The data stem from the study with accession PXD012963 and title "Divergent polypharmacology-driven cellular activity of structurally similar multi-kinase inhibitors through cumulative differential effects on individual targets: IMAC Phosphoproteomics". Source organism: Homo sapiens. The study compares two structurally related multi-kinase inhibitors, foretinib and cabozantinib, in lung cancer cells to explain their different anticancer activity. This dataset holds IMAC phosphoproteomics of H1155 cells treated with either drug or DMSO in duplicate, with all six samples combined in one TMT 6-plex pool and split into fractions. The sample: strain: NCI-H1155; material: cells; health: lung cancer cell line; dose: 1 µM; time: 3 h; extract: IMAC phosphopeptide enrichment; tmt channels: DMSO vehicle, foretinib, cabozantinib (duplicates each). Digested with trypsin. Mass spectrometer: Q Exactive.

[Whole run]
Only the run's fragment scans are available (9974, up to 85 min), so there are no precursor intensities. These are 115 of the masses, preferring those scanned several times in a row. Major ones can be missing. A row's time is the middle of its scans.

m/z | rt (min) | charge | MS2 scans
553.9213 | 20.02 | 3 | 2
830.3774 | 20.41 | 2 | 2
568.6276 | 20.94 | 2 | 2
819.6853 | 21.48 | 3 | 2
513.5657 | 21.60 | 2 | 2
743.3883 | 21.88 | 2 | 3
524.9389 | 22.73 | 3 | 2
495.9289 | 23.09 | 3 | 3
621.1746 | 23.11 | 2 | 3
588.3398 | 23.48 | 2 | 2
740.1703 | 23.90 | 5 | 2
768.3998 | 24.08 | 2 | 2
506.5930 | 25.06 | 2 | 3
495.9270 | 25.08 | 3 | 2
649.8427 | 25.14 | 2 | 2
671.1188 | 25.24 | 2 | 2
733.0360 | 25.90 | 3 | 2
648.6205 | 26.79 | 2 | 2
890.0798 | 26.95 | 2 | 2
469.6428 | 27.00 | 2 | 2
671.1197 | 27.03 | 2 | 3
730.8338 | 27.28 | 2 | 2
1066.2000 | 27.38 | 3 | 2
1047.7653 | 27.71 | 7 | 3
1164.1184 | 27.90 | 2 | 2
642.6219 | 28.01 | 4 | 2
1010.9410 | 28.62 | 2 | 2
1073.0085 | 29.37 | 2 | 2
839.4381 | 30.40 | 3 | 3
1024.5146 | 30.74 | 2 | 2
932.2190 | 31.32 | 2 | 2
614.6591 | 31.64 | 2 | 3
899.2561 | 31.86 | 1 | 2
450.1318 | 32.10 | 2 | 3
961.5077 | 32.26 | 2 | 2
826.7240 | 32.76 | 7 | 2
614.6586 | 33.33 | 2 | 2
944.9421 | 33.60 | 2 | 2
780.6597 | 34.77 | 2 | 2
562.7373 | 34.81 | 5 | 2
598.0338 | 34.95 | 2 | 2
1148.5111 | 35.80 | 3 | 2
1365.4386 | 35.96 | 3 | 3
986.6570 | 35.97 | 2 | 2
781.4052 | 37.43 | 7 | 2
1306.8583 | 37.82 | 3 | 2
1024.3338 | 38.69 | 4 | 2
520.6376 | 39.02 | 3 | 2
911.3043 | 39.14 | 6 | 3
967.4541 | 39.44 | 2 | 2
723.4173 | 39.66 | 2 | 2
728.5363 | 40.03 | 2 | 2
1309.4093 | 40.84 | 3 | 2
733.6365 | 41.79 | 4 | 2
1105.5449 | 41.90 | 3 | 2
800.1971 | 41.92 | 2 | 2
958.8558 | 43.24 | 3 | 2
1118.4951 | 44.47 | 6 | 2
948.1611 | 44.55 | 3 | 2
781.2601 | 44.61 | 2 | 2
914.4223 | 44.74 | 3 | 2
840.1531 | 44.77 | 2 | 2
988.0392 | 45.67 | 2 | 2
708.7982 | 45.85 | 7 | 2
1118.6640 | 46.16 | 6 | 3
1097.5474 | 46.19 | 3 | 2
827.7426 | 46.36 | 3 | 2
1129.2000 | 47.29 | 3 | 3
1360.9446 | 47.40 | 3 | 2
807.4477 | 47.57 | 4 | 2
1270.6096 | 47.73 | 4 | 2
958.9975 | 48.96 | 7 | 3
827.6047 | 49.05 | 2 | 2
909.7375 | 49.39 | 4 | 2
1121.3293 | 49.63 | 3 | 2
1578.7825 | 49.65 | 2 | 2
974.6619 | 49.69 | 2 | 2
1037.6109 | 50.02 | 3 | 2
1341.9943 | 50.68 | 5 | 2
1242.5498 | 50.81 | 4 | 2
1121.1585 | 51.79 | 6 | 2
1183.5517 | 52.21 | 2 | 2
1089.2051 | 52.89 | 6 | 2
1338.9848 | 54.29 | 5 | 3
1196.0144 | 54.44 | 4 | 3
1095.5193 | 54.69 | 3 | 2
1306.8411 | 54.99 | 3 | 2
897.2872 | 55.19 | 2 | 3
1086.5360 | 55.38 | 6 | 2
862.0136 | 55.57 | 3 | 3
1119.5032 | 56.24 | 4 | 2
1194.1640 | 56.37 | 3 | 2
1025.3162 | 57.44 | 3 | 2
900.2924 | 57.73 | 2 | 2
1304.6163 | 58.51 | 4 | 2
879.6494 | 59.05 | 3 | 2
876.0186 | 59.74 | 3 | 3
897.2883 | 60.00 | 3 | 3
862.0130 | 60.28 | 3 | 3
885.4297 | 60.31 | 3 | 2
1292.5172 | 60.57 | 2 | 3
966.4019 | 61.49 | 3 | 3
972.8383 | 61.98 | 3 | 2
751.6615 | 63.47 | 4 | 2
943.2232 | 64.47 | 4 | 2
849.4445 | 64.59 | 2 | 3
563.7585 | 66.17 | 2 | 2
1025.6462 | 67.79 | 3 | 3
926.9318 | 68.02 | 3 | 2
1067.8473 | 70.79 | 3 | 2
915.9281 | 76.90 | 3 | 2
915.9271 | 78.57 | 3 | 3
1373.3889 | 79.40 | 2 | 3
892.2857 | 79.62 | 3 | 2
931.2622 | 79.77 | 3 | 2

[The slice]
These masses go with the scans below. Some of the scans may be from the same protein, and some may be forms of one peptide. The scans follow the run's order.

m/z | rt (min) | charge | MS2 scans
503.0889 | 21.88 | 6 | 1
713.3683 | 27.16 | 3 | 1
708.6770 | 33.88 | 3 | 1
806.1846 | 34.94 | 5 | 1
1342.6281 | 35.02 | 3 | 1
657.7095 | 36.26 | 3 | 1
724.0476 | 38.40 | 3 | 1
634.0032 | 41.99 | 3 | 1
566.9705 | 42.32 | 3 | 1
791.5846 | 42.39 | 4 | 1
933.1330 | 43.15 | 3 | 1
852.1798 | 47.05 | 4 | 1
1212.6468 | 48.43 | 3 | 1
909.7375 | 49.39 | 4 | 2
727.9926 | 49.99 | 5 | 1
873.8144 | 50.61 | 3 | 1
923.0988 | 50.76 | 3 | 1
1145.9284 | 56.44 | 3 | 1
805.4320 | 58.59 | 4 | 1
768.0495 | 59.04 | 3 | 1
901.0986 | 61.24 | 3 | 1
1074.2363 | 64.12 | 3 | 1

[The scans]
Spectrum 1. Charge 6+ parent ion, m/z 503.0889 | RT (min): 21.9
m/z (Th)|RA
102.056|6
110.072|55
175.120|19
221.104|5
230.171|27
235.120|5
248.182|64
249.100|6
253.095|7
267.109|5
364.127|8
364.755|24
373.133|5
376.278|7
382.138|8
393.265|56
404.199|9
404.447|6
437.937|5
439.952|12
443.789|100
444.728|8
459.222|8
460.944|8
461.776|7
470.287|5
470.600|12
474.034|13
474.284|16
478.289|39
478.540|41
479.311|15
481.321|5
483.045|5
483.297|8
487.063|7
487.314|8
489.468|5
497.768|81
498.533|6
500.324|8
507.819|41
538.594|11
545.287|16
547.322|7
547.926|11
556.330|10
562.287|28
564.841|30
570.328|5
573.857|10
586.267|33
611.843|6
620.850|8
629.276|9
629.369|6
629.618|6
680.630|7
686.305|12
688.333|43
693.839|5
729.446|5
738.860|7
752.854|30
Fragment annotation: 443.789 = y(6)++, 497.768 = b(7)++, 393.265 = y(5)++, 110.072 = immonium H, 688.333 = b(10)++, 507.819 = y(8)++, 586.267 = b(13)+++, 752.854 = b(11)++, 564.841 = y(9)++, 562.287 = b(8)++, 230.171 = intact tag, 364.755 = y(4)++, 175.120 = y(1), 479.311 = y(7)++, 686.305 = b(16)+++, 547.926 = b(12)+++, 556.330 = y(9)-NH3++, 629.276 = b(14)+++, 459.222 = b(10)+++, 620.850 = y(10)-NH3++, 382.138 = int DEH, 364.127 = int DEH-H2O, 253.095 = int HD, 102.056 = immonium E, 629.369 = y(10)++
Peptide: TK[+229.1629]FASDDEHDEHDENGATGPVK[+229.1629]R (99%)
Source protein: Lupus La protein (SSB, P05455)

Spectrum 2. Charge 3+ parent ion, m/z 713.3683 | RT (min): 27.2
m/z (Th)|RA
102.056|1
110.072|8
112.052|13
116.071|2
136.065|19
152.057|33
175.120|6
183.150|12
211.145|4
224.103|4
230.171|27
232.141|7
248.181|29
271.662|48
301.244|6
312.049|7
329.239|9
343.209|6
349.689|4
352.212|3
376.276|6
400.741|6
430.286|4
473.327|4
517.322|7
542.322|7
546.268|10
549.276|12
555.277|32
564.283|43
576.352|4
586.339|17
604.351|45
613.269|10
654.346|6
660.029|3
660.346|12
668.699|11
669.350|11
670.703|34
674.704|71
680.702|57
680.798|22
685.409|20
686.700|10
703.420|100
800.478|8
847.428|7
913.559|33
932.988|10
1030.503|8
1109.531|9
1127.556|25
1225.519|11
Fragment annotation: 703.420 = b(5), 680.702 = p-H3PO4+++, 271.662 = y(5)++, 604.351 = b(4), 564.283 = y(12)-H3PO4++, 913.559 = b(7), 230.171 = intact tag, 1127.556 = y(12)-H3PO4, 685.409 = b(5)-H2O, 586.339 = b(4)-H2O, 183.150 = int PL-CO, 669.350 = y(14)-H3PO4++, 1225.519 = y(12), 613.269 = y(12)++, 329.239 = b(1), 800.478 = b(6), 1030.503 = y(11)-H3PO4, 542.322 = y(5), 232.141 = y(2), 517.322 = b(3), 175.120 = y(1), 301.244 = a(1), 430.286 = b(2), 211.145 = int PL, 349.689 = y(7)-H3PO4++
Peptide: [+229.1629]-VTSSVPLPSGSTSS[+79.9663]PGRGR (90%); else [+229.1629]-VTSSVPLPSGSTS[+79.9663]SPGRGR (5%)
The peaks do not settle the modification site.
Source protein: Sorting nexin-17 (SNX17, Q15036)

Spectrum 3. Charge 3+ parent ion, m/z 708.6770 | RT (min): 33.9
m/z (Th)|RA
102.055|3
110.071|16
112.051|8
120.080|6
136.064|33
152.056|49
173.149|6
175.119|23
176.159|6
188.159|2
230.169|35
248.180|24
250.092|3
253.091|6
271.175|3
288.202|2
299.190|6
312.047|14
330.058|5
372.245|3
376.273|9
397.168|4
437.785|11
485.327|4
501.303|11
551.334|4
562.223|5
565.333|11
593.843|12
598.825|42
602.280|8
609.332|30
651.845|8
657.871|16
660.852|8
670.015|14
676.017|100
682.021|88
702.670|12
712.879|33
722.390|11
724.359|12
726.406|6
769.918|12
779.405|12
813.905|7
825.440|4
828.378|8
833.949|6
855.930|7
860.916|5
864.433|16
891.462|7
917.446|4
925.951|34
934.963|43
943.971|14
Fragment annotation: 676.017 = p-H3PO4+++, 598.825 = y(8)++, 230.169 = intact tag, 712.879 = y(10)++, 609.332 = y(5), 175.119 = y(1), 864.433 = y(13)++, 724.359 = y(6), 702.670 = p-H2O+++, 828.378 = b(11)-H2O++, 651.845 = b(8)-H3PO4++, 813.905 = y(12)++, 397.168 = b(1), 271.175 = y(2)-NH3, 288.202 = y(2)
Peptide: [+229.1629]-S[+79.9663]TSDLDK[+229.1629]DDASYLR (95%)
Source protein: Centrosomal protein of 192 kDa (CEP192, Q8TEP8)

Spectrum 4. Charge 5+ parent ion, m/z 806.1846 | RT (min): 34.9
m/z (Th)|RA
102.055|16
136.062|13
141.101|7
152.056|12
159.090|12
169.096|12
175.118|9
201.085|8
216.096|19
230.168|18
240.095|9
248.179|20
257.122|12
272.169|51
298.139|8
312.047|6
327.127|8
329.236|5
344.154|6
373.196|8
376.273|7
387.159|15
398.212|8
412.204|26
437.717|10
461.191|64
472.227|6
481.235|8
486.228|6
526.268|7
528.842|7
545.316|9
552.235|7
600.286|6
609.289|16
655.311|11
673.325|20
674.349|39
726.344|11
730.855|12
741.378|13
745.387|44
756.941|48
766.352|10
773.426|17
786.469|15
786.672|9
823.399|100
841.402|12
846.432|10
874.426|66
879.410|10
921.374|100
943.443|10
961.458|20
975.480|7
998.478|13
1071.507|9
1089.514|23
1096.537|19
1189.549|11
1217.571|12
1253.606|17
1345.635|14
Fragment annotation: 823.399 = y(8)-H3PO4, 921.374 = y(8), 874.426 = b(6), 461.191 = y(8)++, 272.169 = y(2), 745.387 = b(5), 674.349 = b(4), 412.204 = y(8)-H3PO4++, 1089.514 = b(8), 961.458 = b(7), 216.096 = int SQ, 1096.537 = b(15)++, 230.168 = intact tag, 1253.606 = b(18)++, 102.055 = immonium E, 387.159 = int SQNG, 1345.635 = b(10), 169.096 = int PA, 159.090 = immonium W, 257.122 = int QQ, 1217.571 = b(9), 655.311 = y(6)-H3PO4, 726.344 = y(7)-H3PO4, 943.443 = b(7)-H2O, 846.432 = a(6), 1071.507 = b(8)-H2O, 175.118 = y(1), 398.212 = y(4)-H3PO4, 201.085 = int EA, 298.139 = int PAE, 141.101 = int PA-CO, 526.268 = y(5)-H3PO4, 344.154 = int SQQ, 329.236 = b(1)
Peptide: [+229.1629]-VSEEAESQQQWDTSK[+229.1629]GEQVSQNGLPAEQGS[+79.9663]PR via the M+2 peak (90%); else [+229.1629]-VSEEAESQQQWDTSK[+229.1629]GEQVSQN[+0.9840]GLPAEQGS[+79.9663]PR via the M+1 peak (5%)
Either deamidation, or the instrument picked a heavier isotope.
Source protein: Spectrin beta chain, non-erythrocytic 1 (SPTBN1, Q01082)

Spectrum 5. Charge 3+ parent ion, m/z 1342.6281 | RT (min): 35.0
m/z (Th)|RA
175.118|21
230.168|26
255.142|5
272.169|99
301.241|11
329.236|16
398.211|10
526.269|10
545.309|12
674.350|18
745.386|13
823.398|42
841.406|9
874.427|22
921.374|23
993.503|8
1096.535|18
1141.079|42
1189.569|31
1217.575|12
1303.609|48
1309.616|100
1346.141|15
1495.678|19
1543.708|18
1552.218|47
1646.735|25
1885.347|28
Fragment annotation: 272.169 = y(2), 823.398 = y(8)-H3PO4, 1141.079 = y(20)-H3PO4++, 1189.569 = b(17)++, 230.168 = intact tag, 1646.735 = b(12), 921.374 = y(8), 874.427 = b(6), 175.118 = y(1), 1096.535 = b(15)++, 674.350 = b(4), 329.236 = b(1), 745.386 = b(5), 1217.575 = b(9), 545.309 = b(3), 301.241 = a(1), 526.269 = y(5)-H3PO4, 398.211 = y(4)-H3PO4, 993.503 = y(10)-H3PO4, 255.142 = y(2)-NH3
Peptide: [+229.1629]-VSEEAESQQQWDTSK[+229.1629]GEQVSQNGLPAEQGS[+79.9663]PR via the M+1 peak (50%); else [+229.1629]-VSEEAESQQQWDTSK[+229.1629]GEQVSQN[+0.9840]GLPAEQGS[+79.9663]PR (35%); else other (15%)
Either deamidation, or the instrument picked a heavier isotope.
Source protein: Spectrin beta chain, non-erythrocytic 1 (SPTBN1, Q01082)

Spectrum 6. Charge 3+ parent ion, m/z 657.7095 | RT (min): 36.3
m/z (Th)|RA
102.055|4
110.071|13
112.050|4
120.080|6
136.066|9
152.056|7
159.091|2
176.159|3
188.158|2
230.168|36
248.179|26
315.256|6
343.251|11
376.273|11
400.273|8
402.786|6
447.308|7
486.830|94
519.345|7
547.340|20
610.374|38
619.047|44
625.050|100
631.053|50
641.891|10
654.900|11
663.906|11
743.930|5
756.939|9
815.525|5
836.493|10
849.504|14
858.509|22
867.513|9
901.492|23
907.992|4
Fragment annotation: 625.050 = p-H3PO4+++, 486.830 = y(5)++, 230.168 = intact tag, 901.492 = b(7)-H3PO4, 547.340 = b(3), 663.906 = y(9)-H3PO4++, 376.273 = y(1), 343.251 = b(1), 400.273 = b(2), 519.345 = a(3), 447.308 = y(2), 402.786 = y(3)++, 120.080 = immonium F, 315.256 = a(1)
Peptide: [+229.1629]-IGFPSTS[+79.9663]PAK[+229.1629]AK[+229.1629] (65%); else [+229.1629]-IGFPS[+79.9663]TSPAK[+229.1629]AK[+229.1629] (20%); else [+229.1629]-IGFPST[+79.9663]SPAK[+229.1629]AK[+229.1629] (15%)
The peaks do not settle the modification site.
Source protein: CAP-Gly domain-containing linker protein 2 (CLIP2, Q9UDT6)

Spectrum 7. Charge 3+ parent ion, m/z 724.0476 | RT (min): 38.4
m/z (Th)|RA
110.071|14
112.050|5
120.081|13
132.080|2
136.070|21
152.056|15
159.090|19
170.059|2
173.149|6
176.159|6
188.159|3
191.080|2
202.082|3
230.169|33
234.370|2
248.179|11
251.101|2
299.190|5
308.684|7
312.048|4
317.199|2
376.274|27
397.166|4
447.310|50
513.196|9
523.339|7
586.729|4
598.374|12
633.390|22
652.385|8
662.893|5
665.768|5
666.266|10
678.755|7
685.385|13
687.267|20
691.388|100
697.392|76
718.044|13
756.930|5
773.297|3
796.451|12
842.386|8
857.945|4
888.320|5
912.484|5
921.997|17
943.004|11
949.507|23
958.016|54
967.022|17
Fragment annotation: 691.388 = p-H3PO4+++, 697.392 = y(8)-H2O++, 230.169 = intact tag, 376.274 = y(1), 120.081 = immonium F, 718.044 = p-H2O+++, 598.374 = y(6)++, 652.385 = y(3), 523.339 = y(2), 756.930 = y(9)++, 662.893 = y(7)++, 397.166 = b(1)
Peptide: [+229.1629]-S[+79.9663]FNTSESK[+229.1629]VEFK[+229.1629] (60%); else [+229.1629]-SFNTS[+79.9663]ESK[+229.1629]VEFK[+229.1629] (10%); else other (30%)
The peaks do not settle the modification site.
Source protein: Ribosomal protein S6 kinase delta-1 (RPS6KC1, Q96S38), if the peptide is right

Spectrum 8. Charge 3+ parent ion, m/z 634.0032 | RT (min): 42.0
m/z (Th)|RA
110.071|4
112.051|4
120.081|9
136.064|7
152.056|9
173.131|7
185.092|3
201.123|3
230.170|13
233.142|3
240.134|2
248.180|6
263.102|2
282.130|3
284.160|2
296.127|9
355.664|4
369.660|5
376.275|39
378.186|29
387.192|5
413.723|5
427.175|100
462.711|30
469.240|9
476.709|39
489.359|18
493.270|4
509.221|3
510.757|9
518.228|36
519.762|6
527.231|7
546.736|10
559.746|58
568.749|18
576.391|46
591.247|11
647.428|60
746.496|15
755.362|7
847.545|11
Fragment annotation: 427.175 = b(5)++, 647.428 = y(4), 576.391 = y(3), 376.275 = y(1), 476.709 = b(6)++, 518.228 = b(7)-H2O++, 378.186 = b(5)-H3PO4++, 568.749 = b(8)-H2O++, 489.359 = y(2), 746.496 = y(5), 230.170 = intact tag, 591.247 = b(3), 847.545 = y(6), 120.081 = immonium F, 296.127 = b(3)++, 755.362 = b(5)-H3PO4, 527.231 = b(7)++, 369.660 = b(4)++, 110.071 = immonium H, 493.270 = b(3)-H3PO4, 201.123 = int VT, 263.102 = int FD
Peptide: [+229.1629]-S[+79.9663]GHFDVTTVASIK[+229.1629] (99%)
Source protein: Disks large homolog 5 (DLG5, Q8TDM6)

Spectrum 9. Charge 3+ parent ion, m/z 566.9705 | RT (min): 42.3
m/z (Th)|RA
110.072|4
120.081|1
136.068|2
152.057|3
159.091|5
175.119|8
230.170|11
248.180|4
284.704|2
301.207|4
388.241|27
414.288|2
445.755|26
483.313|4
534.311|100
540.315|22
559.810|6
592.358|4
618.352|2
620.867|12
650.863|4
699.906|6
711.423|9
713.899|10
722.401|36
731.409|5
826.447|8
Fragment annotation: 534.311 = p-H3PO4+++, 388.241 = y(4)++, 445.755 = y(5)++, 620.867 = b(8)-H3PO4++, 230.170 = intact tag, 711.423 = b(5)-H3PO4, 826.447 = b(6)-H3PO4, 175.119 = y(1), 559.810 = y(7)++, 159.091 = immonium W, 592.358 = b(7)-H3PO4++, 650.863 = y(9)-H3PO4++, 483.313 = b(3)-H3PO4, 301.207 = b(1), 414.288 = b(2)
Peptide: [+229.1629]-ALS[+79.9663]LDDK[+229.1629]GWR (99%)
Source protein: Phosphatidylinositol polyphosphate 5-phosphatase type IV (INPP5E, Q9NRR6)

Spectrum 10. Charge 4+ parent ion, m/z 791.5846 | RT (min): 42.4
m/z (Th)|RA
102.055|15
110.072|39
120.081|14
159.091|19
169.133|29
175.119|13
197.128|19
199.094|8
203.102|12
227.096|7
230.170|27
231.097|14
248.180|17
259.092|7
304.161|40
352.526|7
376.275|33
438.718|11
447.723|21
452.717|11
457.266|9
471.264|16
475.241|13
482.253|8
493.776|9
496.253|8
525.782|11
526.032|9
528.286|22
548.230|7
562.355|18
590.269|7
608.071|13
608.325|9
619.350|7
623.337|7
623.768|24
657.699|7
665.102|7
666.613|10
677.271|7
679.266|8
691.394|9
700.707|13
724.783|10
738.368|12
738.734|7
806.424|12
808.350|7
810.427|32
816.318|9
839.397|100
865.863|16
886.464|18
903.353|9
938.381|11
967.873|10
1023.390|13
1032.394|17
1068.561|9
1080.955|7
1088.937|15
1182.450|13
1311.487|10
Fragment annotation: 304.161 = y(2), 110.072 = immonium H, 230.170 = intact tag, 1032.394 = y(16)++, 102.055 = immonium E, 1088.937 = y(17)++, 120.081 = immonium F, 1182.450 = y(9), 175.119 = y(1), 1023.390 = y(16)-H2O++, 938.381 = y(7), 967.873 = y(15)++, 1311.487 = y(10), 724.783 = y(11)++, 903.353 = y(14)++, 548.230 = y(4), 677.271 = y(5)
Peptide: [+229.1629]-TYEDM[+15.9949]TLEELEDHEDEFNEEDER via the M+1 peak (98%)
Source protein: Phosducin-like protein 3 (PDCL3, Q9H2J4)

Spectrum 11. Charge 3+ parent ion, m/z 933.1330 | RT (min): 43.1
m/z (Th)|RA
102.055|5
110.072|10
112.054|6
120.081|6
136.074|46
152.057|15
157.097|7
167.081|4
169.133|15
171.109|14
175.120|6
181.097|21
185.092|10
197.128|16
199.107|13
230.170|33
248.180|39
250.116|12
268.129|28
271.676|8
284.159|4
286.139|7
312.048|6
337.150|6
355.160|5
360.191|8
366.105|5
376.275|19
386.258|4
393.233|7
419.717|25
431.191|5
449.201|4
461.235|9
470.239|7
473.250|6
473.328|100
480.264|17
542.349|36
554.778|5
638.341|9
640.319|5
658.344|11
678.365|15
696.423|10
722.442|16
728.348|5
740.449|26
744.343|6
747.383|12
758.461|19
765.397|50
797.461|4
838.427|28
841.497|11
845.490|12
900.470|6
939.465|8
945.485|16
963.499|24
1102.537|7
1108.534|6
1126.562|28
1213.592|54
Fragment annotation: 473.328 = y(2), 1213.592 = b(9), 765.397 = b(5), 136.074 = immonium Y, 542.349 = y(3)-H3PO4, 230.170 = intact tag, 1126.562 = b(8), 838.427 = y(5), 268.129 = int SPT-H2O, 740.449 = y(5)-H3PO4, 419.717 = y(5)++, 963.499 = b(7), 181.097 = int PT-H2O, 376.275 = y(1), 480.264 = b(2), 945.485 = b(7)-H2O, 197.128 = int PV, 678.365 = b(4), 169.133 = int PV-CO, 199.107 = int PT, 747.383 = b(5)-H2O, 841.497 = y(6)-H3PO4, 185.092 = int SP, 461.235 = y(6)-H2O++, 360.191 = int PVY, 271.676 = y(3)-H3PO4++, 939.465 = y(6), 1102.537 = y(7), 286.139 = int SPT, 470.239 = y(6)++, 157.097 = int SP-CO, 393.233 = b(1), 366.105 = int PTS[+79.9663], 449.201 = int SPTY, 167.081 = int SP-H2O, 284.159 = int SPV
Peptide: [+229.1629]-YSPTSPTYSPTSPVYTPTS[+79.9663]PK[+229.1629] via the M+1 peak (99%)
Source protein: DNA-directed RNA polymerase II subunit RPB1 (POLR2A, P24928)

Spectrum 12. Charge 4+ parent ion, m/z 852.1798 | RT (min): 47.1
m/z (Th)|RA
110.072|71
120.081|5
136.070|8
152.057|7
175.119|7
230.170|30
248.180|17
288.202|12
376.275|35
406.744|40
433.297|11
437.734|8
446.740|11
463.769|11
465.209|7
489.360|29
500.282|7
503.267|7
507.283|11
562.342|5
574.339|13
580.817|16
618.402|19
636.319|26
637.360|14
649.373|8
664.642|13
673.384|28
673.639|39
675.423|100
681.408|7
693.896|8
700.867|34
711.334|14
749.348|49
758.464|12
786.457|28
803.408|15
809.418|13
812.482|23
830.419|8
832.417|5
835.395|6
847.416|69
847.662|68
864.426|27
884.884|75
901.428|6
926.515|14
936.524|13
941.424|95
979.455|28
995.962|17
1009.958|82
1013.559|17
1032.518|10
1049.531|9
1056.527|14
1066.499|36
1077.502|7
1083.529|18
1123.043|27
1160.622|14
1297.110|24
Fragment annotation: 675.423 = y(4), 110.072 = immonium H, 406.744 = y(5)++, 376.275 = y(1), 230.170 = intact tag, 489.360 = y(2), 979.455 = b(7), 864.426 = b(6), 636.319 = b(4), 812.482 = y(5), 618.402 = y(3), 1013.559 = y(7), 580.817 = y(8)++, 637.360 = y(9)++, 1160.622 = y(8), 463.769 = y(6)++, 507.283 = y(7)++, 693.896 = y(10)++, 120.081 = immonium F
Peptide: [+229.1629]-FSGDLDDQTC[+58.0055]REDLHILFSNHGEIK[+229.1629] (90%)
Source protein: Lupus La protein (SSB, P05455)

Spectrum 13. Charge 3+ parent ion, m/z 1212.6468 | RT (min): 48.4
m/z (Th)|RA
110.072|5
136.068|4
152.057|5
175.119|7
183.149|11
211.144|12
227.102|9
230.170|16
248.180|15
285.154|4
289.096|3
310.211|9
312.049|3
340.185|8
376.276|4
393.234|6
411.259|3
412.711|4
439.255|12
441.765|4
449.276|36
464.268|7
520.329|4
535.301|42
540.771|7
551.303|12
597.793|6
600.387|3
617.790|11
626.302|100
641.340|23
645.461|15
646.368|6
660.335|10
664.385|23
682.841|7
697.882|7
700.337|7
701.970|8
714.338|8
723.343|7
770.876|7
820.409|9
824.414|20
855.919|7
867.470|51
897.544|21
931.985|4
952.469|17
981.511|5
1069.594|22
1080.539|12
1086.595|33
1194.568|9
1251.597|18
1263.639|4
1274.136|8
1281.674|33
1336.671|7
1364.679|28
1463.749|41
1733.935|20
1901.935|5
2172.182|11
Fragment annotation: 867.470 = y(13)++, 535.301 = y(7)++, 449.276 = y(5)++, 1086.595 = y(17)++, 1281.674 = y(9), 664.385 = b(4), 641.340 = y(9)++, 1069.594 = y(7), 897.544 = y(5), 1733.935 = y(13), 230.170 = intact tag, 645.461 = y(3), 211.144 = int PI, 551.303 = b(3), 439.255 = int PIVE, 2172.182 = y(17), 183.149 = int PI-CO, 227.102 = int EP, 310.211 = int IVP, 340.185 = int PEI, 464.268 = b(2), 175.119 = y(1), 697.882 = y(10)++, 393.234 = b(1), 110.072 = immonium H, 931.985 = y(14)++, 285.154 = int NGI
Peptide: [+229.1629]-YASIC[+58.0055]QQNGIVPIVEPEILPDGDHDLK[+229.1629]R (90%)
Source protein: Fructose-bisphosphate aldolase A (ALDOA, P04075) (or a close relative)

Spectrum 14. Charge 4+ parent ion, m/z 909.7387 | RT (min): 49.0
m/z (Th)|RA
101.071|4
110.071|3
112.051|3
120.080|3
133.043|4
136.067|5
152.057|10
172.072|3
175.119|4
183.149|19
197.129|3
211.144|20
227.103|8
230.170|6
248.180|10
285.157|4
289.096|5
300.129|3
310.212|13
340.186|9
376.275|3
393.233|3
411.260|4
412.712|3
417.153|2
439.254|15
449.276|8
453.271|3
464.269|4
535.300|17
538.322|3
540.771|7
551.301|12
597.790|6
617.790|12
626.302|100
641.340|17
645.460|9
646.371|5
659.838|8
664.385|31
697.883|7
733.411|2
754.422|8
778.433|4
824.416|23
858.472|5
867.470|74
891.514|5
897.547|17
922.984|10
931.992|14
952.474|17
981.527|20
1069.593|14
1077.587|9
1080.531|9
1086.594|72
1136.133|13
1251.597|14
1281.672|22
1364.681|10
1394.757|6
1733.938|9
The same neutral mass as scan 13, at another charge. Recurring here: that scan's y(7)++, y(9), y(9)++, y(10)++, y(13), y(13)++, y(14)++ and y(17)++.
Fragment annotation: 867.470 = y(13)++, 1086.594 = y(17)++, 664.385 = b(4), 1281.672 = y(9), 981.527 = y(15)++, 211.144 = int PI, 183.149 = int PI-CO, 641.340 = y(9)++, 897.547 = y(5), 535.300 = y(7)++, 439.254 = int PIVE, 1069.593 = y(7), 931.992 = y(14)++, 310.212 = int IVP, 1136.133 = y(18)++, 551.301 = b(3), 922.984 = y(14)-H2O++, 340.186 = int PEI, 1733.938 = y(13), 645.460 = y(3), 1077.587 = y(17)-H2O++, 754.422 = y(11)++, 449.276 = y(5)++, 227.103 = int EP, 697.883 = y(10)++, 230.170 = intact tag, 1394.757 = y(10), 858.472 = y(13)-H2O++, 646.371 = b(4)-H2O, 464.269 = b(2), 175.119 = y(1), 101.071 = immonium Q, 285.157 = int NGI, 393.233 = b(1), 172.072 = int NG, 300.129 = int QNG, 197.129 = int VP, 453.271 = int PEIL, 110.071 = immonium H
Peptide: [+229.1629]-YASIC[+58.0055]QQNGIVPIVEPEILPDGDHDLK[+229.1629]R (90%)
Source protein: Fructose-bisphosphate aldolase A (ALDOA, P04075) (or a close relative)

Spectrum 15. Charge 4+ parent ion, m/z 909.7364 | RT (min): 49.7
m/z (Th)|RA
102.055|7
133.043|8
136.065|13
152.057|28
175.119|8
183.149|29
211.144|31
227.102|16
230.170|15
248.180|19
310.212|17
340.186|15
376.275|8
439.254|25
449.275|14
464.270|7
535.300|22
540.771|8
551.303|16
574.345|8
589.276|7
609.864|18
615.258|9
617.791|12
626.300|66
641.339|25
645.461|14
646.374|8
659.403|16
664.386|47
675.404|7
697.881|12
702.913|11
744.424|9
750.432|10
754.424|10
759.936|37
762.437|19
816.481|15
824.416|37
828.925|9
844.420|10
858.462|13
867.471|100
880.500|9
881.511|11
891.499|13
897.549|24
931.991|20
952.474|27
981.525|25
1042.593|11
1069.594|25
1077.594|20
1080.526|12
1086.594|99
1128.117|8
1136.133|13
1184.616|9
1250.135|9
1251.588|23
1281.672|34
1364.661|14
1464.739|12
The same neutral mass as scan 13, at another charge. The peaks in common include scan 13's y(7), y(7)++, y(9), y(9)++, y(10)++, y(13)++, y(14)++ and y(17)++.
Fragment annotation: 867.471 = y(13)++, 1086.594 = y(17)++, 664.386 = b(4), 1281.672 = y(9), 211.144 = int PI, 183.149 = int PI-CO, 981.525 = y(15)++, 641.339 = y(9)++, 1069.594 = y(7), 439.254 = int PIVE, 897.549 = y(5), 535.300 = y(7)++, 1077.594 = y(17)-H2O++, 931.991 = y(14)++, 310.212 = int IVP, 551.303 = b(3), 227.102 = int EP, 230.170 = intact tag, 340.186 = int PEI, 449.275 = y(5)++, 645.461 = y(3), 1136.133 = y(18)++, 858.462 = y(13)-H2O++, 1464.739 = b(11), 697.881 = y(10)++, 754.424 = y(11)++, 1184.616 = y(8), 175.119 = y(1), 646.374 = b(4)-H2O, 102.055 = immonium E, 464.270 = b(2)
Peptide: [+229.1629]-YASIC[+58.0055]QQNGIVPIVEPEILPDGDHDLK[+229.1629]R (90%)
Source protein: Fructose-bisphosphate aldolase A (ALDOA, P04075) (or a close relative)

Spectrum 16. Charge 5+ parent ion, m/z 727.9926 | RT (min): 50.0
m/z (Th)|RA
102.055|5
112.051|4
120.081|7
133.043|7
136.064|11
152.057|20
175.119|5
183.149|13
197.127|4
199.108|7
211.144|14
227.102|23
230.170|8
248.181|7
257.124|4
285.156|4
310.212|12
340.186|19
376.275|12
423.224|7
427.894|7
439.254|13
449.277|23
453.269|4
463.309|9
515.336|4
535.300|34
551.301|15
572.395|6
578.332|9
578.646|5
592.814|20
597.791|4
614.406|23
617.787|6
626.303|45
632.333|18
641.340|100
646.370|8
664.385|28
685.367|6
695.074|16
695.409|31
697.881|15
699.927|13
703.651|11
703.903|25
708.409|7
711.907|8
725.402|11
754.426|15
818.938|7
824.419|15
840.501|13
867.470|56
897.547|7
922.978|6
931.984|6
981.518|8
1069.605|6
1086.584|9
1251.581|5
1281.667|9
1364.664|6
The same neutral mass as scan 14, in a different charge state. Recurring here: scan 14's y(9), y(9)++, y(10)++, y(11)++, y(13)++, y(14)++, y(15)++ and y(17)++.
Fragment annotation: 641.340 = y(9)++, 867.470 = y(13)++, 535.300 = y(7)++, 664.385 = b(4), 227.102 = int EP, 449.277 = y(5)++, 592.814 = y(8)++, 340.186 = int PEI, 632.333 = y(9)-H2O++, 697.881 = y(10)++, 754.426 = y(11)++, 551.301 = b(3), 211.144 = int PI, 183.149 = int PI-CO, 439.254 = int PIVE, 310.212 = int IVP, 1281.667 = y(9), 1086.584 = y(17)++, 646.370 = b(4)-H2O, 230.170 = intact tag, 981.518 = y(15)++, 818.938 = y(12)++, 427.894 = y(9)+++, 199.108 = int EP-CO, 897.547 = y(5), 922.978 = y(14)-H2O++, 1069.605 = y(7), 931.984 = y(14)++, 578.646 = y(13)+++, 175.119 = y(1), 102.055 = immonium E, 453.269 = int PEIL, 257.124 = int QQ, 197.127 = int VP, 285.156 = int NGI
Peptide: [+229.1629]-YASIC[+58.0055]QQNGIVPIVEPEILPDGDHDLK[+229.1629]R (90%)
Source protein: Fructose-bisphosphate aldolase A (ALDOA, P04075) (or a close relative)

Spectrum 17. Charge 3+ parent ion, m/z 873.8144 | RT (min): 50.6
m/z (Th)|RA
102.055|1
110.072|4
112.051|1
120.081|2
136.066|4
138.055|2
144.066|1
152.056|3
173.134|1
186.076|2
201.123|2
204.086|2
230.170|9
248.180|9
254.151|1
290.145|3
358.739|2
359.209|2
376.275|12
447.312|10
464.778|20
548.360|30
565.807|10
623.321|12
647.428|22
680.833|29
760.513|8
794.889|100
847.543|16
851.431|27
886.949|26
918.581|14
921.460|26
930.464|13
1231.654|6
Fragment annotation: 794.889 = b(10)++, 548.360 = y(3), 680.833 = b(8)++, 851.431 = b(11)++, 921.460 = b(13)-H2O++, 886.949 = b(12)++, 647.428 = y(4), 464.778 = b(4)++, 847.543 = y(6), 918.581 = y(7), 930.464 = b(13)++, 623.321 = b(7)++, 376.275 = y(1), 447.312 = y(2), 565.807 = b(6)++, 230.170 = intact tag, 760.513 = y(5), 358.739 = b(2)++, 201.123 = int SL, 359.209 = b(1), 102.055 = immonium E
Peptide: [+229.1629]-EK[+229.1629]PDSDDDLDIASLVTAK[+229.1629] (99%)
Source protein: Leucine zipper protein 1 (LUZP1, Q86V48)

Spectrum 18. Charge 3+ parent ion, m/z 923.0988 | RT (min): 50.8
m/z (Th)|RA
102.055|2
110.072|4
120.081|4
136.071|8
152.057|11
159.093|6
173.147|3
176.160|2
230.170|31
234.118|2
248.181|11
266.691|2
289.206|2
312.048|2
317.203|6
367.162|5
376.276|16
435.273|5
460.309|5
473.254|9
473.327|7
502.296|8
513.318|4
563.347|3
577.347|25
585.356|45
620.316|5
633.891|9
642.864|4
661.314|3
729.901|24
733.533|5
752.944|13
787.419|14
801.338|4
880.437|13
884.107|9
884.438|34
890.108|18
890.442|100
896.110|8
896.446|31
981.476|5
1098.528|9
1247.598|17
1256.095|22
Fragment annotation: 890.442 = p-H3PO4+++ M+1, 585.356 = y(5)++, 230.170 = intact tag, 729.901 = y(8)++, 890.108 = p-H3PO4+++, 376.276 = y(1), 787.419 = y(9)++, 1098.528 = y(14)++, 473.254 = b(3)-H3PO4, 317.203 = b(1), 159.093 = immonium W, 981.476 = y(12)++, 733.533 = y(2), 620.316 = b(4)-H3PO4, 460.309 = y(3)++, 642.864 = y(6)++, 120.081 = immonium F, 289.206 = a(1)
Peptide: [+229.1629]-SSS[+79.9663]FSSWDDSSDSYWK[+229.1629]K[+229.1629] via the M+1 peak (55%); else [+229.1629]-SS[+79.9663]SFSSWDDSSDSYWK[+229.1629]K[+229.1629] via the M+1 peak (30%); else [+229.1629]-SSSFS[+79.9663]SWDDSSDSYWK[+229.1629]K[+229.1629] via the M+1 peak (10%)
The peaks do not settle the modification site.
Source protein: ADP-ribosylation factor GTPase-activating protein 3 (ARFGAP3, Q9NP61)

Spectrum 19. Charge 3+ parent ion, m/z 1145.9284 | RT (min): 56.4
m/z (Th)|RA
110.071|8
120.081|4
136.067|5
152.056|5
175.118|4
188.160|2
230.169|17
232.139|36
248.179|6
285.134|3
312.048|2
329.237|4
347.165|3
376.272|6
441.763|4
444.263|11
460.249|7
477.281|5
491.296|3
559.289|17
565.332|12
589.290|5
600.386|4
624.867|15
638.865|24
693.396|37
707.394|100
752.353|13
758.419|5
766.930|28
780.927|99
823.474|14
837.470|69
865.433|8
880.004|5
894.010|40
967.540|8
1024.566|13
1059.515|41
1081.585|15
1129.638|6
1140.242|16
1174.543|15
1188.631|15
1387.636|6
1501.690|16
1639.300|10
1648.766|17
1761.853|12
Fragment annotation: 707.394 = b(8)++, 780.927 = b(9)++, 837.470 = b(10)++, 1059.515 = y(9), 894.010 = b(11)++, 232.139 = y(2), 638.865 = b(7)++, 230.169 = intact tag, 559.289 = b(3), 1648.766 = y(14), 1501.690 = y(13), 1081.585 = b(14)++, 1174.543 = y(10), 1188.631 = b(16)++, 1024.566 = b(13)++, 752.353 = y(6), 1761.853 = y(15), 565.332 = b(6)++, 444.263 = b(2), 110.071 = immonium H, 865.433 = y(7), 967.540 = b(12)++, 460.249 = y(4), 589.290 = y(5), 175.118 = y(1), 120.081 = immonium F, 329.237 = b(1), 285.134 = int FH, 347.165 = y(3)
Peptide: [+229.1629]-VDDK[+229.1629]VNFHFILFNNVDGHLYELDGR via the M+1 peak (99%)
Source protein: Ubiquitin carboxyl-terminal hydrolase isozyme L1 (UCHL1, P09936)

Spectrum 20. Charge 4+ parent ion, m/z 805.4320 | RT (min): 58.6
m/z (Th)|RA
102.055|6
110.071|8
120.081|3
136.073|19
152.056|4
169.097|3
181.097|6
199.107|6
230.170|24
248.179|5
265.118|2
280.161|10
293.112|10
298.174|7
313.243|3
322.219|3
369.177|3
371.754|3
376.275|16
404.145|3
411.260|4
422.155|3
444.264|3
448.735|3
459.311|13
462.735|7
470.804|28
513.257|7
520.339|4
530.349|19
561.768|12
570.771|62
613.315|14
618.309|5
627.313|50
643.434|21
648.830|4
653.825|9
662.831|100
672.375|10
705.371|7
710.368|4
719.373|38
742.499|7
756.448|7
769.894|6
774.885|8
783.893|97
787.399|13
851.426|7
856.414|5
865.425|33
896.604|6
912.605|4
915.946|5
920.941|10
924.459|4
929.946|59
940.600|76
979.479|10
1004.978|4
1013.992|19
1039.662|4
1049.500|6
Fragment annotation: 662.831 = b(10)++, 783.893 = b(12)++, 940.600 = y(7)-CH4SO, 570.771 = b(8)++, 929.946 = b(14)++, 627.313 = b(9)++, 719.373 = b(11)++, 865.425 = b(13)++, 230.170 = intact tag, 643.434 = y(4)-CH4SO, 1013.992 = b(16)-H2O++, 530.349 = y(3)-CH4SO, 136.073 = immonium Y, 376.275 = y(1), 787.399 = b(5), 459.311 = y(2)-CH4SO, 561.768 = b(8)-H2O++, 979.479 = b(15)++, 920.941 = b(14)-H2O++, 672.375 = b(4), 293.112 = int EY, 653.825 = b(10)-H2O++, 110.071 = immonium H, 774.885 = b(12)-H2O++, 298.174 = int VPT, 513.257 = b(7)++, 462.735 = b(6)++, 742.499 = y(5)-CH4SO, 181.097 = int PT-H2O, 199.107 = int PT, 102.055 = immonium E, 1049.500 = b(17)-H2O++, 618.309 = b(9)-H2O++, 856.414 = b(13)-H2O++, 411.260 = int PTVL, 710.368 = b(11)-H2O++, 1039.662 = y(8)-CH4SO, 924.459 = b(6), 422.155 = int EYE, 444.264 = b(2), 404.145 = int EYE-H2O, 265.118 = int EY-CO
Peptide: [+229.1629]-VDIDDHTDLAIEYEVSAVPTVLAM[+15.9949]K[+229.1629] (99%)
Source protein: Thioredoxin, mitochondrial (TXN2, Q99757)

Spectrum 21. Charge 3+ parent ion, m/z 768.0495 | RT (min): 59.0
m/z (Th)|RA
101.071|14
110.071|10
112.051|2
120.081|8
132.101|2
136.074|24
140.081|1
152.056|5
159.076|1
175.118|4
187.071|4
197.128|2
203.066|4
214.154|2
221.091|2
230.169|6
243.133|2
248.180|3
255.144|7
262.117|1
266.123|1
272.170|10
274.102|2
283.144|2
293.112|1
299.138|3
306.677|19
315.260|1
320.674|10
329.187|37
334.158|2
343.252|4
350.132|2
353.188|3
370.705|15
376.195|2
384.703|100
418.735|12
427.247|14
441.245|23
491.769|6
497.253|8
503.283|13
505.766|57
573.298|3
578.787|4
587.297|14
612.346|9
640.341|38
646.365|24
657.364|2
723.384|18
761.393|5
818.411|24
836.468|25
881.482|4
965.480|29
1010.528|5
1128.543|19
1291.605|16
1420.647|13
Fragment annotation: 965.480 = y(8), 818.411 = y(7), 646.365 = y(5), 136.074 = immonium Y, 1128.543 = y(9), 1291.605 = y(10), 101.071 = immonium Q, 1420.647 = y(11), 272.170 = y(2), 110.071 = immonium H, 120.081 = immonium F, 497.253 = b(6)-H2O++, 255.144 = y(2)-NH3, 230.169 = intact tag, 761.393 = y(6), 578.787 = b(7)-H2O++, 175.118 = y(1), 343.252 = b(1), 315.260 = a(1)
Peptide: [+229.1629]-IC[+58.0055]HQIEYYFGDFNLPR (90%)
Source protein: Lupus La protein (SSB, P05455)

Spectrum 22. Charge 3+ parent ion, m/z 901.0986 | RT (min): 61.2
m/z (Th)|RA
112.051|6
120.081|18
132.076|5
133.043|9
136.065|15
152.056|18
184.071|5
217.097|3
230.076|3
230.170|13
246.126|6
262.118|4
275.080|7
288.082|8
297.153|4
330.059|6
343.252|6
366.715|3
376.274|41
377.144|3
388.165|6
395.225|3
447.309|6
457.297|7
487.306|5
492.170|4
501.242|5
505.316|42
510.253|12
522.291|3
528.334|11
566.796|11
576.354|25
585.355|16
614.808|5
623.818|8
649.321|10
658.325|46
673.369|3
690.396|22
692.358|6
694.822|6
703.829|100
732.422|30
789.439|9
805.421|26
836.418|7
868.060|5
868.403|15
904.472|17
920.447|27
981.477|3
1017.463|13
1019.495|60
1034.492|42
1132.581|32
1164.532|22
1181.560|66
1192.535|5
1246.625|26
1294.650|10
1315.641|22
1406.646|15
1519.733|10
Fragment annotation: 1181.560 = y(8), 1019.495 = b(8), 505.316 = y(2), 1034.492 = y(7), 376.274 = y(1), 1132.581 = b(9), 732.422 = b(5), 920.447 = y(6), 1246.625 = b(10), 805.421 = y(5), 576.354 = y(3), 690.396 = y(4), 1164.532 = y(8)-NH3, 120.081 = immonium F, 904.472 = b(7), 585.355 = b(4), 230.170 = intact tag, 1017.463 = y(7)-NH3, 528.334 = b(3), 1294.650 = y(9), 789.439 = b(6), 288.082 = int GDD, 457.297 = b(2), 343.252 = b(1), 487.306 = y(2)-H2O, 262.118 = int FN, 492.170 = int FNDD, 673.369 = y(4)-NH3, 230.076 = int ND, 377.144 = int FND
Peptide: [+229.1629]-INAGFGDDLNC[+58.0055]IFNDDNAEK[+229.1629] (90%)
Source protein: DNA-directed RNA polymerase II subunit RPB1 (POLR2A, P24928)

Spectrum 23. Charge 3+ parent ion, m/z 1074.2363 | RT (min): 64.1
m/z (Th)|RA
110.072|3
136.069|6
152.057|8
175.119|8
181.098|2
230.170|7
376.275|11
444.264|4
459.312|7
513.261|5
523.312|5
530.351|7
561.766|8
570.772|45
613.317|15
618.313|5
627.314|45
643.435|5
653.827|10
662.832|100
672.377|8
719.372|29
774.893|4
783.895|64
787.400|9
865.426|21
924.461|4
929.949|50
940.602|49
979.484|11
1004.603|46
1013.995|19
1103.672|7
Fragment annotation: 662.832 = b(10)++, 783.895 = b(12)++, 929.949 = b(14)++, 940.602 = y(7)-CH4SO, 1004.603 = y(7), 570.772 = b(8)++, 627.314 = b(9)++, 719.372 = b(11)++, 865.426 = b(13)++, 1013.995 = b(16)-H2O++, 376.275 = y(1), 979.484 = b(15)++, 653.827 = b(10)-H2O++, 787.400 = b(5), 672.377 = b(4), 561.766 = b(8)-H2O++, 230.170 = intact tag, 530.351 = y(3)-CH4SO, 459.312 = y(2)-CH4SO, 1103.672 = y(8), 513.261 = b(7)++, 643.435 = y(4)-CH4SO, 618.313 = b(9)-H2O++, 523.312 = y(2), 774.893 = b(12)-H2O++, 924.461 = b(6), 444.264 = b(2), 110.072 = immonium H
Peptide: [+229.1629]-VDIDDHTDLAIEYEVSAVPTVLAM[+15.9949]K[+229.1629] via the M+2 peak (99%)
Source protein: Thioredoxin, mitochondrial (TXN2, Q99757)

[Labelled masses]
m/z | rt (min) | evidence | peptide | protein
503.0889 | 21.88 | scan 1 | TK[+229.1629]FASDDEHDEHDENGATGPVK[+229.1629]R | SSB
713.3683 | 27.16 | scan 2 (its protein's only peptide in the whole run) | [+229.1629]-VTSSVPLPSGSTSS[+79.9663]PGRGR (site uncertain) | SNX17 (rests on one peptide)
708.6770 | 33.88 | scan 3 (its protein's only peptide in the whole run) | [+229.1629]-S[+79.9663]TSDLDK[+229.1629]DDASYLR | CEP192 (rests on one peptide)
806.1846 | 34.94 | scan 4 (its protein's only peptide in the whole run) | [+229.1629]-VSEEAESQQQWDTSK[+229.1629]GEQVSQNGLPAEQGS[+79.9663]PR via the M+2 peak | SPTBN1 (rests on one peptide)
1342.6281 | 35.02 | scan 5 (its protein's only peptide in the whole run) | [+229.1629]-VSEEAESQQQWDTSK[+229.1629]GEQVSQNGLPAEQGS[+79.9663]PR via the M+1 peak (uncertain) | SPTBN1 (rests on one peptide)
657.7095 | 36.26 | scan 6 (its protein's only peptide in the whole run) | [+229.1629]-IGFPSTS[+79.9663]PAK[+229.1629]AK[+229.1629] (site uncertain) | CLIP2 (rests on one peptide)
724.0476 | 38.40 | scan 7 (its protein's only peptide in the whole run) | [+229.1629]-S[+79.9663]FNTSESK[+229.1629]VEFK[+229.1629] (uncertain) | RPS6KC1, if the peptide is right (rests on one peptide)
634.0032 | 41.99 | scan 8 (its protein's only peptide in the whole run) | [+229.1629]-S[+79.9663]GHFDVTTVASIK[+229.1629] | DLG5 (rests on one peptide)
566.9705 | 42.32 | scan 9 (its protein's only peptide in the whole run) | [+229.1629]-ALS[+79.9663]LDDK[+229.1629]GWR | INPP5E (rests on one peptide)
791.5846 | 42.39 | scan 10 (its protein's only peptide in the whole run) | [+229.1629]-TYEDM[+15.9949]TLEELEDHEDEFNEEDER via the M+1 peak | PDCL3 (rests on one peptide)
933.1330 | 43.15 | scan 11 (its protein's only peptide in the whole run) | [+229.1629]-YSPTSPTYSPTSPVYTPTS[+79.9663]PK[+229.1629] via the M+1 peak | POLR2A (rests on one peptide)
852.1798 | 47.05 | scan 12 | [+229.1629]-FSGDLDDQTC[+58.0055]REDLHILFSNHGEIK[+229.1629] | SSB
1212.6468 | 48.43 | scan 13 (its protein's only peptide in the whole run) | [+229.1629]-YASIC[+58.0055]QQNGIVPIVEPEILPDGDHDLK[+229.1629]R | ALDOA (or a close relative) (rests on one peptide)
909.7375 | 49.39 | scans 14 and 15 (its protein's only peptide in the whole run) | [+229.1629]-YASIC[+58.0055]QQNGIVPIVEPEILPDGDHDLK[+229.1629]R | ALDOA (or a close relative) (rests on one peptide)
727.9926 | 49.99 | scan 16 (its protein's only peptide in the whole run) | [+229.1629]-YASIC[+58.0055]QQNGIVPIVEPEILPDGDHDLK[+229.1629]R | ALDOA (or a close relative) (rests on one peptide)
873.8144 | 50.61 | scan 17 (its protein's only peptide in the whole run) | [+229.1629]-EK[+229.1629]PDSDDDLDIASLVTAK[+229.1629] | LUZP1 (rests on one peptide)
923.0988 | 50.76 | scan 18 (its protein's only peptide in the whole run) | [+229.1629]-SSS[+79.9663]FSSWDDSSDSYWK[+229.1629]K[+229.1629] via the M+1 peak (site uncertain) | ARFGAP3 (rests on one peptide)
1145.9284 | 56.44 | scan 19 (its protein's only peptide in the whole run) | [+229.1629]-VDDK[+229.1629]VNFHFILFNNVDGHLYELDGR via the M+1 peak | UCHL1 (rests on one peptide)
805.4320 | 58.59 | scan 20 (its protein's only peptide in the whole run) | [+229.1629]-VDIDDHTDLAIEYEVSAVPTVLAM[+15.9949]K[+229.1629] | TXN2 (rests on one peptide)
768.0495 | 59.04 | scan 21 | [+229.1629]-IC[+58.0055]HQIEYYFGDFNLPR | SSB
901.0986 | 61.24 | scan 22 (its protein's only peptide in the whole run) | [+229.1629]-INAGFGDDLNC[+58.0055]IFNDDNAEK[+229.1629] | POLR2A (rests on one peptide)
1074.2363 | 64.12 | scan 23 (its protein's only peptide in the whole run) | [+229.1629]-VDIDDHTDLAIEYEVSAVPTVLAM[+15.9949]K[+229.1629] via the M+2 peak | TXN2 (rests on one peptide)

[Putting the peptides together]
- Scans 1, 12 and 21: 3 peptides of Lupus La protein (SSB, P05455). These scans cover residues 17-32, 236-260 and 362-384 of its 408 residues.
- Scans 11 and 22: 2 peptides of DNA-directed RNA polymerase II subunit RPB1 (POLR2A, P24928). These scans cover residues 1235-1254 and 1888-1908 of its 1970 residues.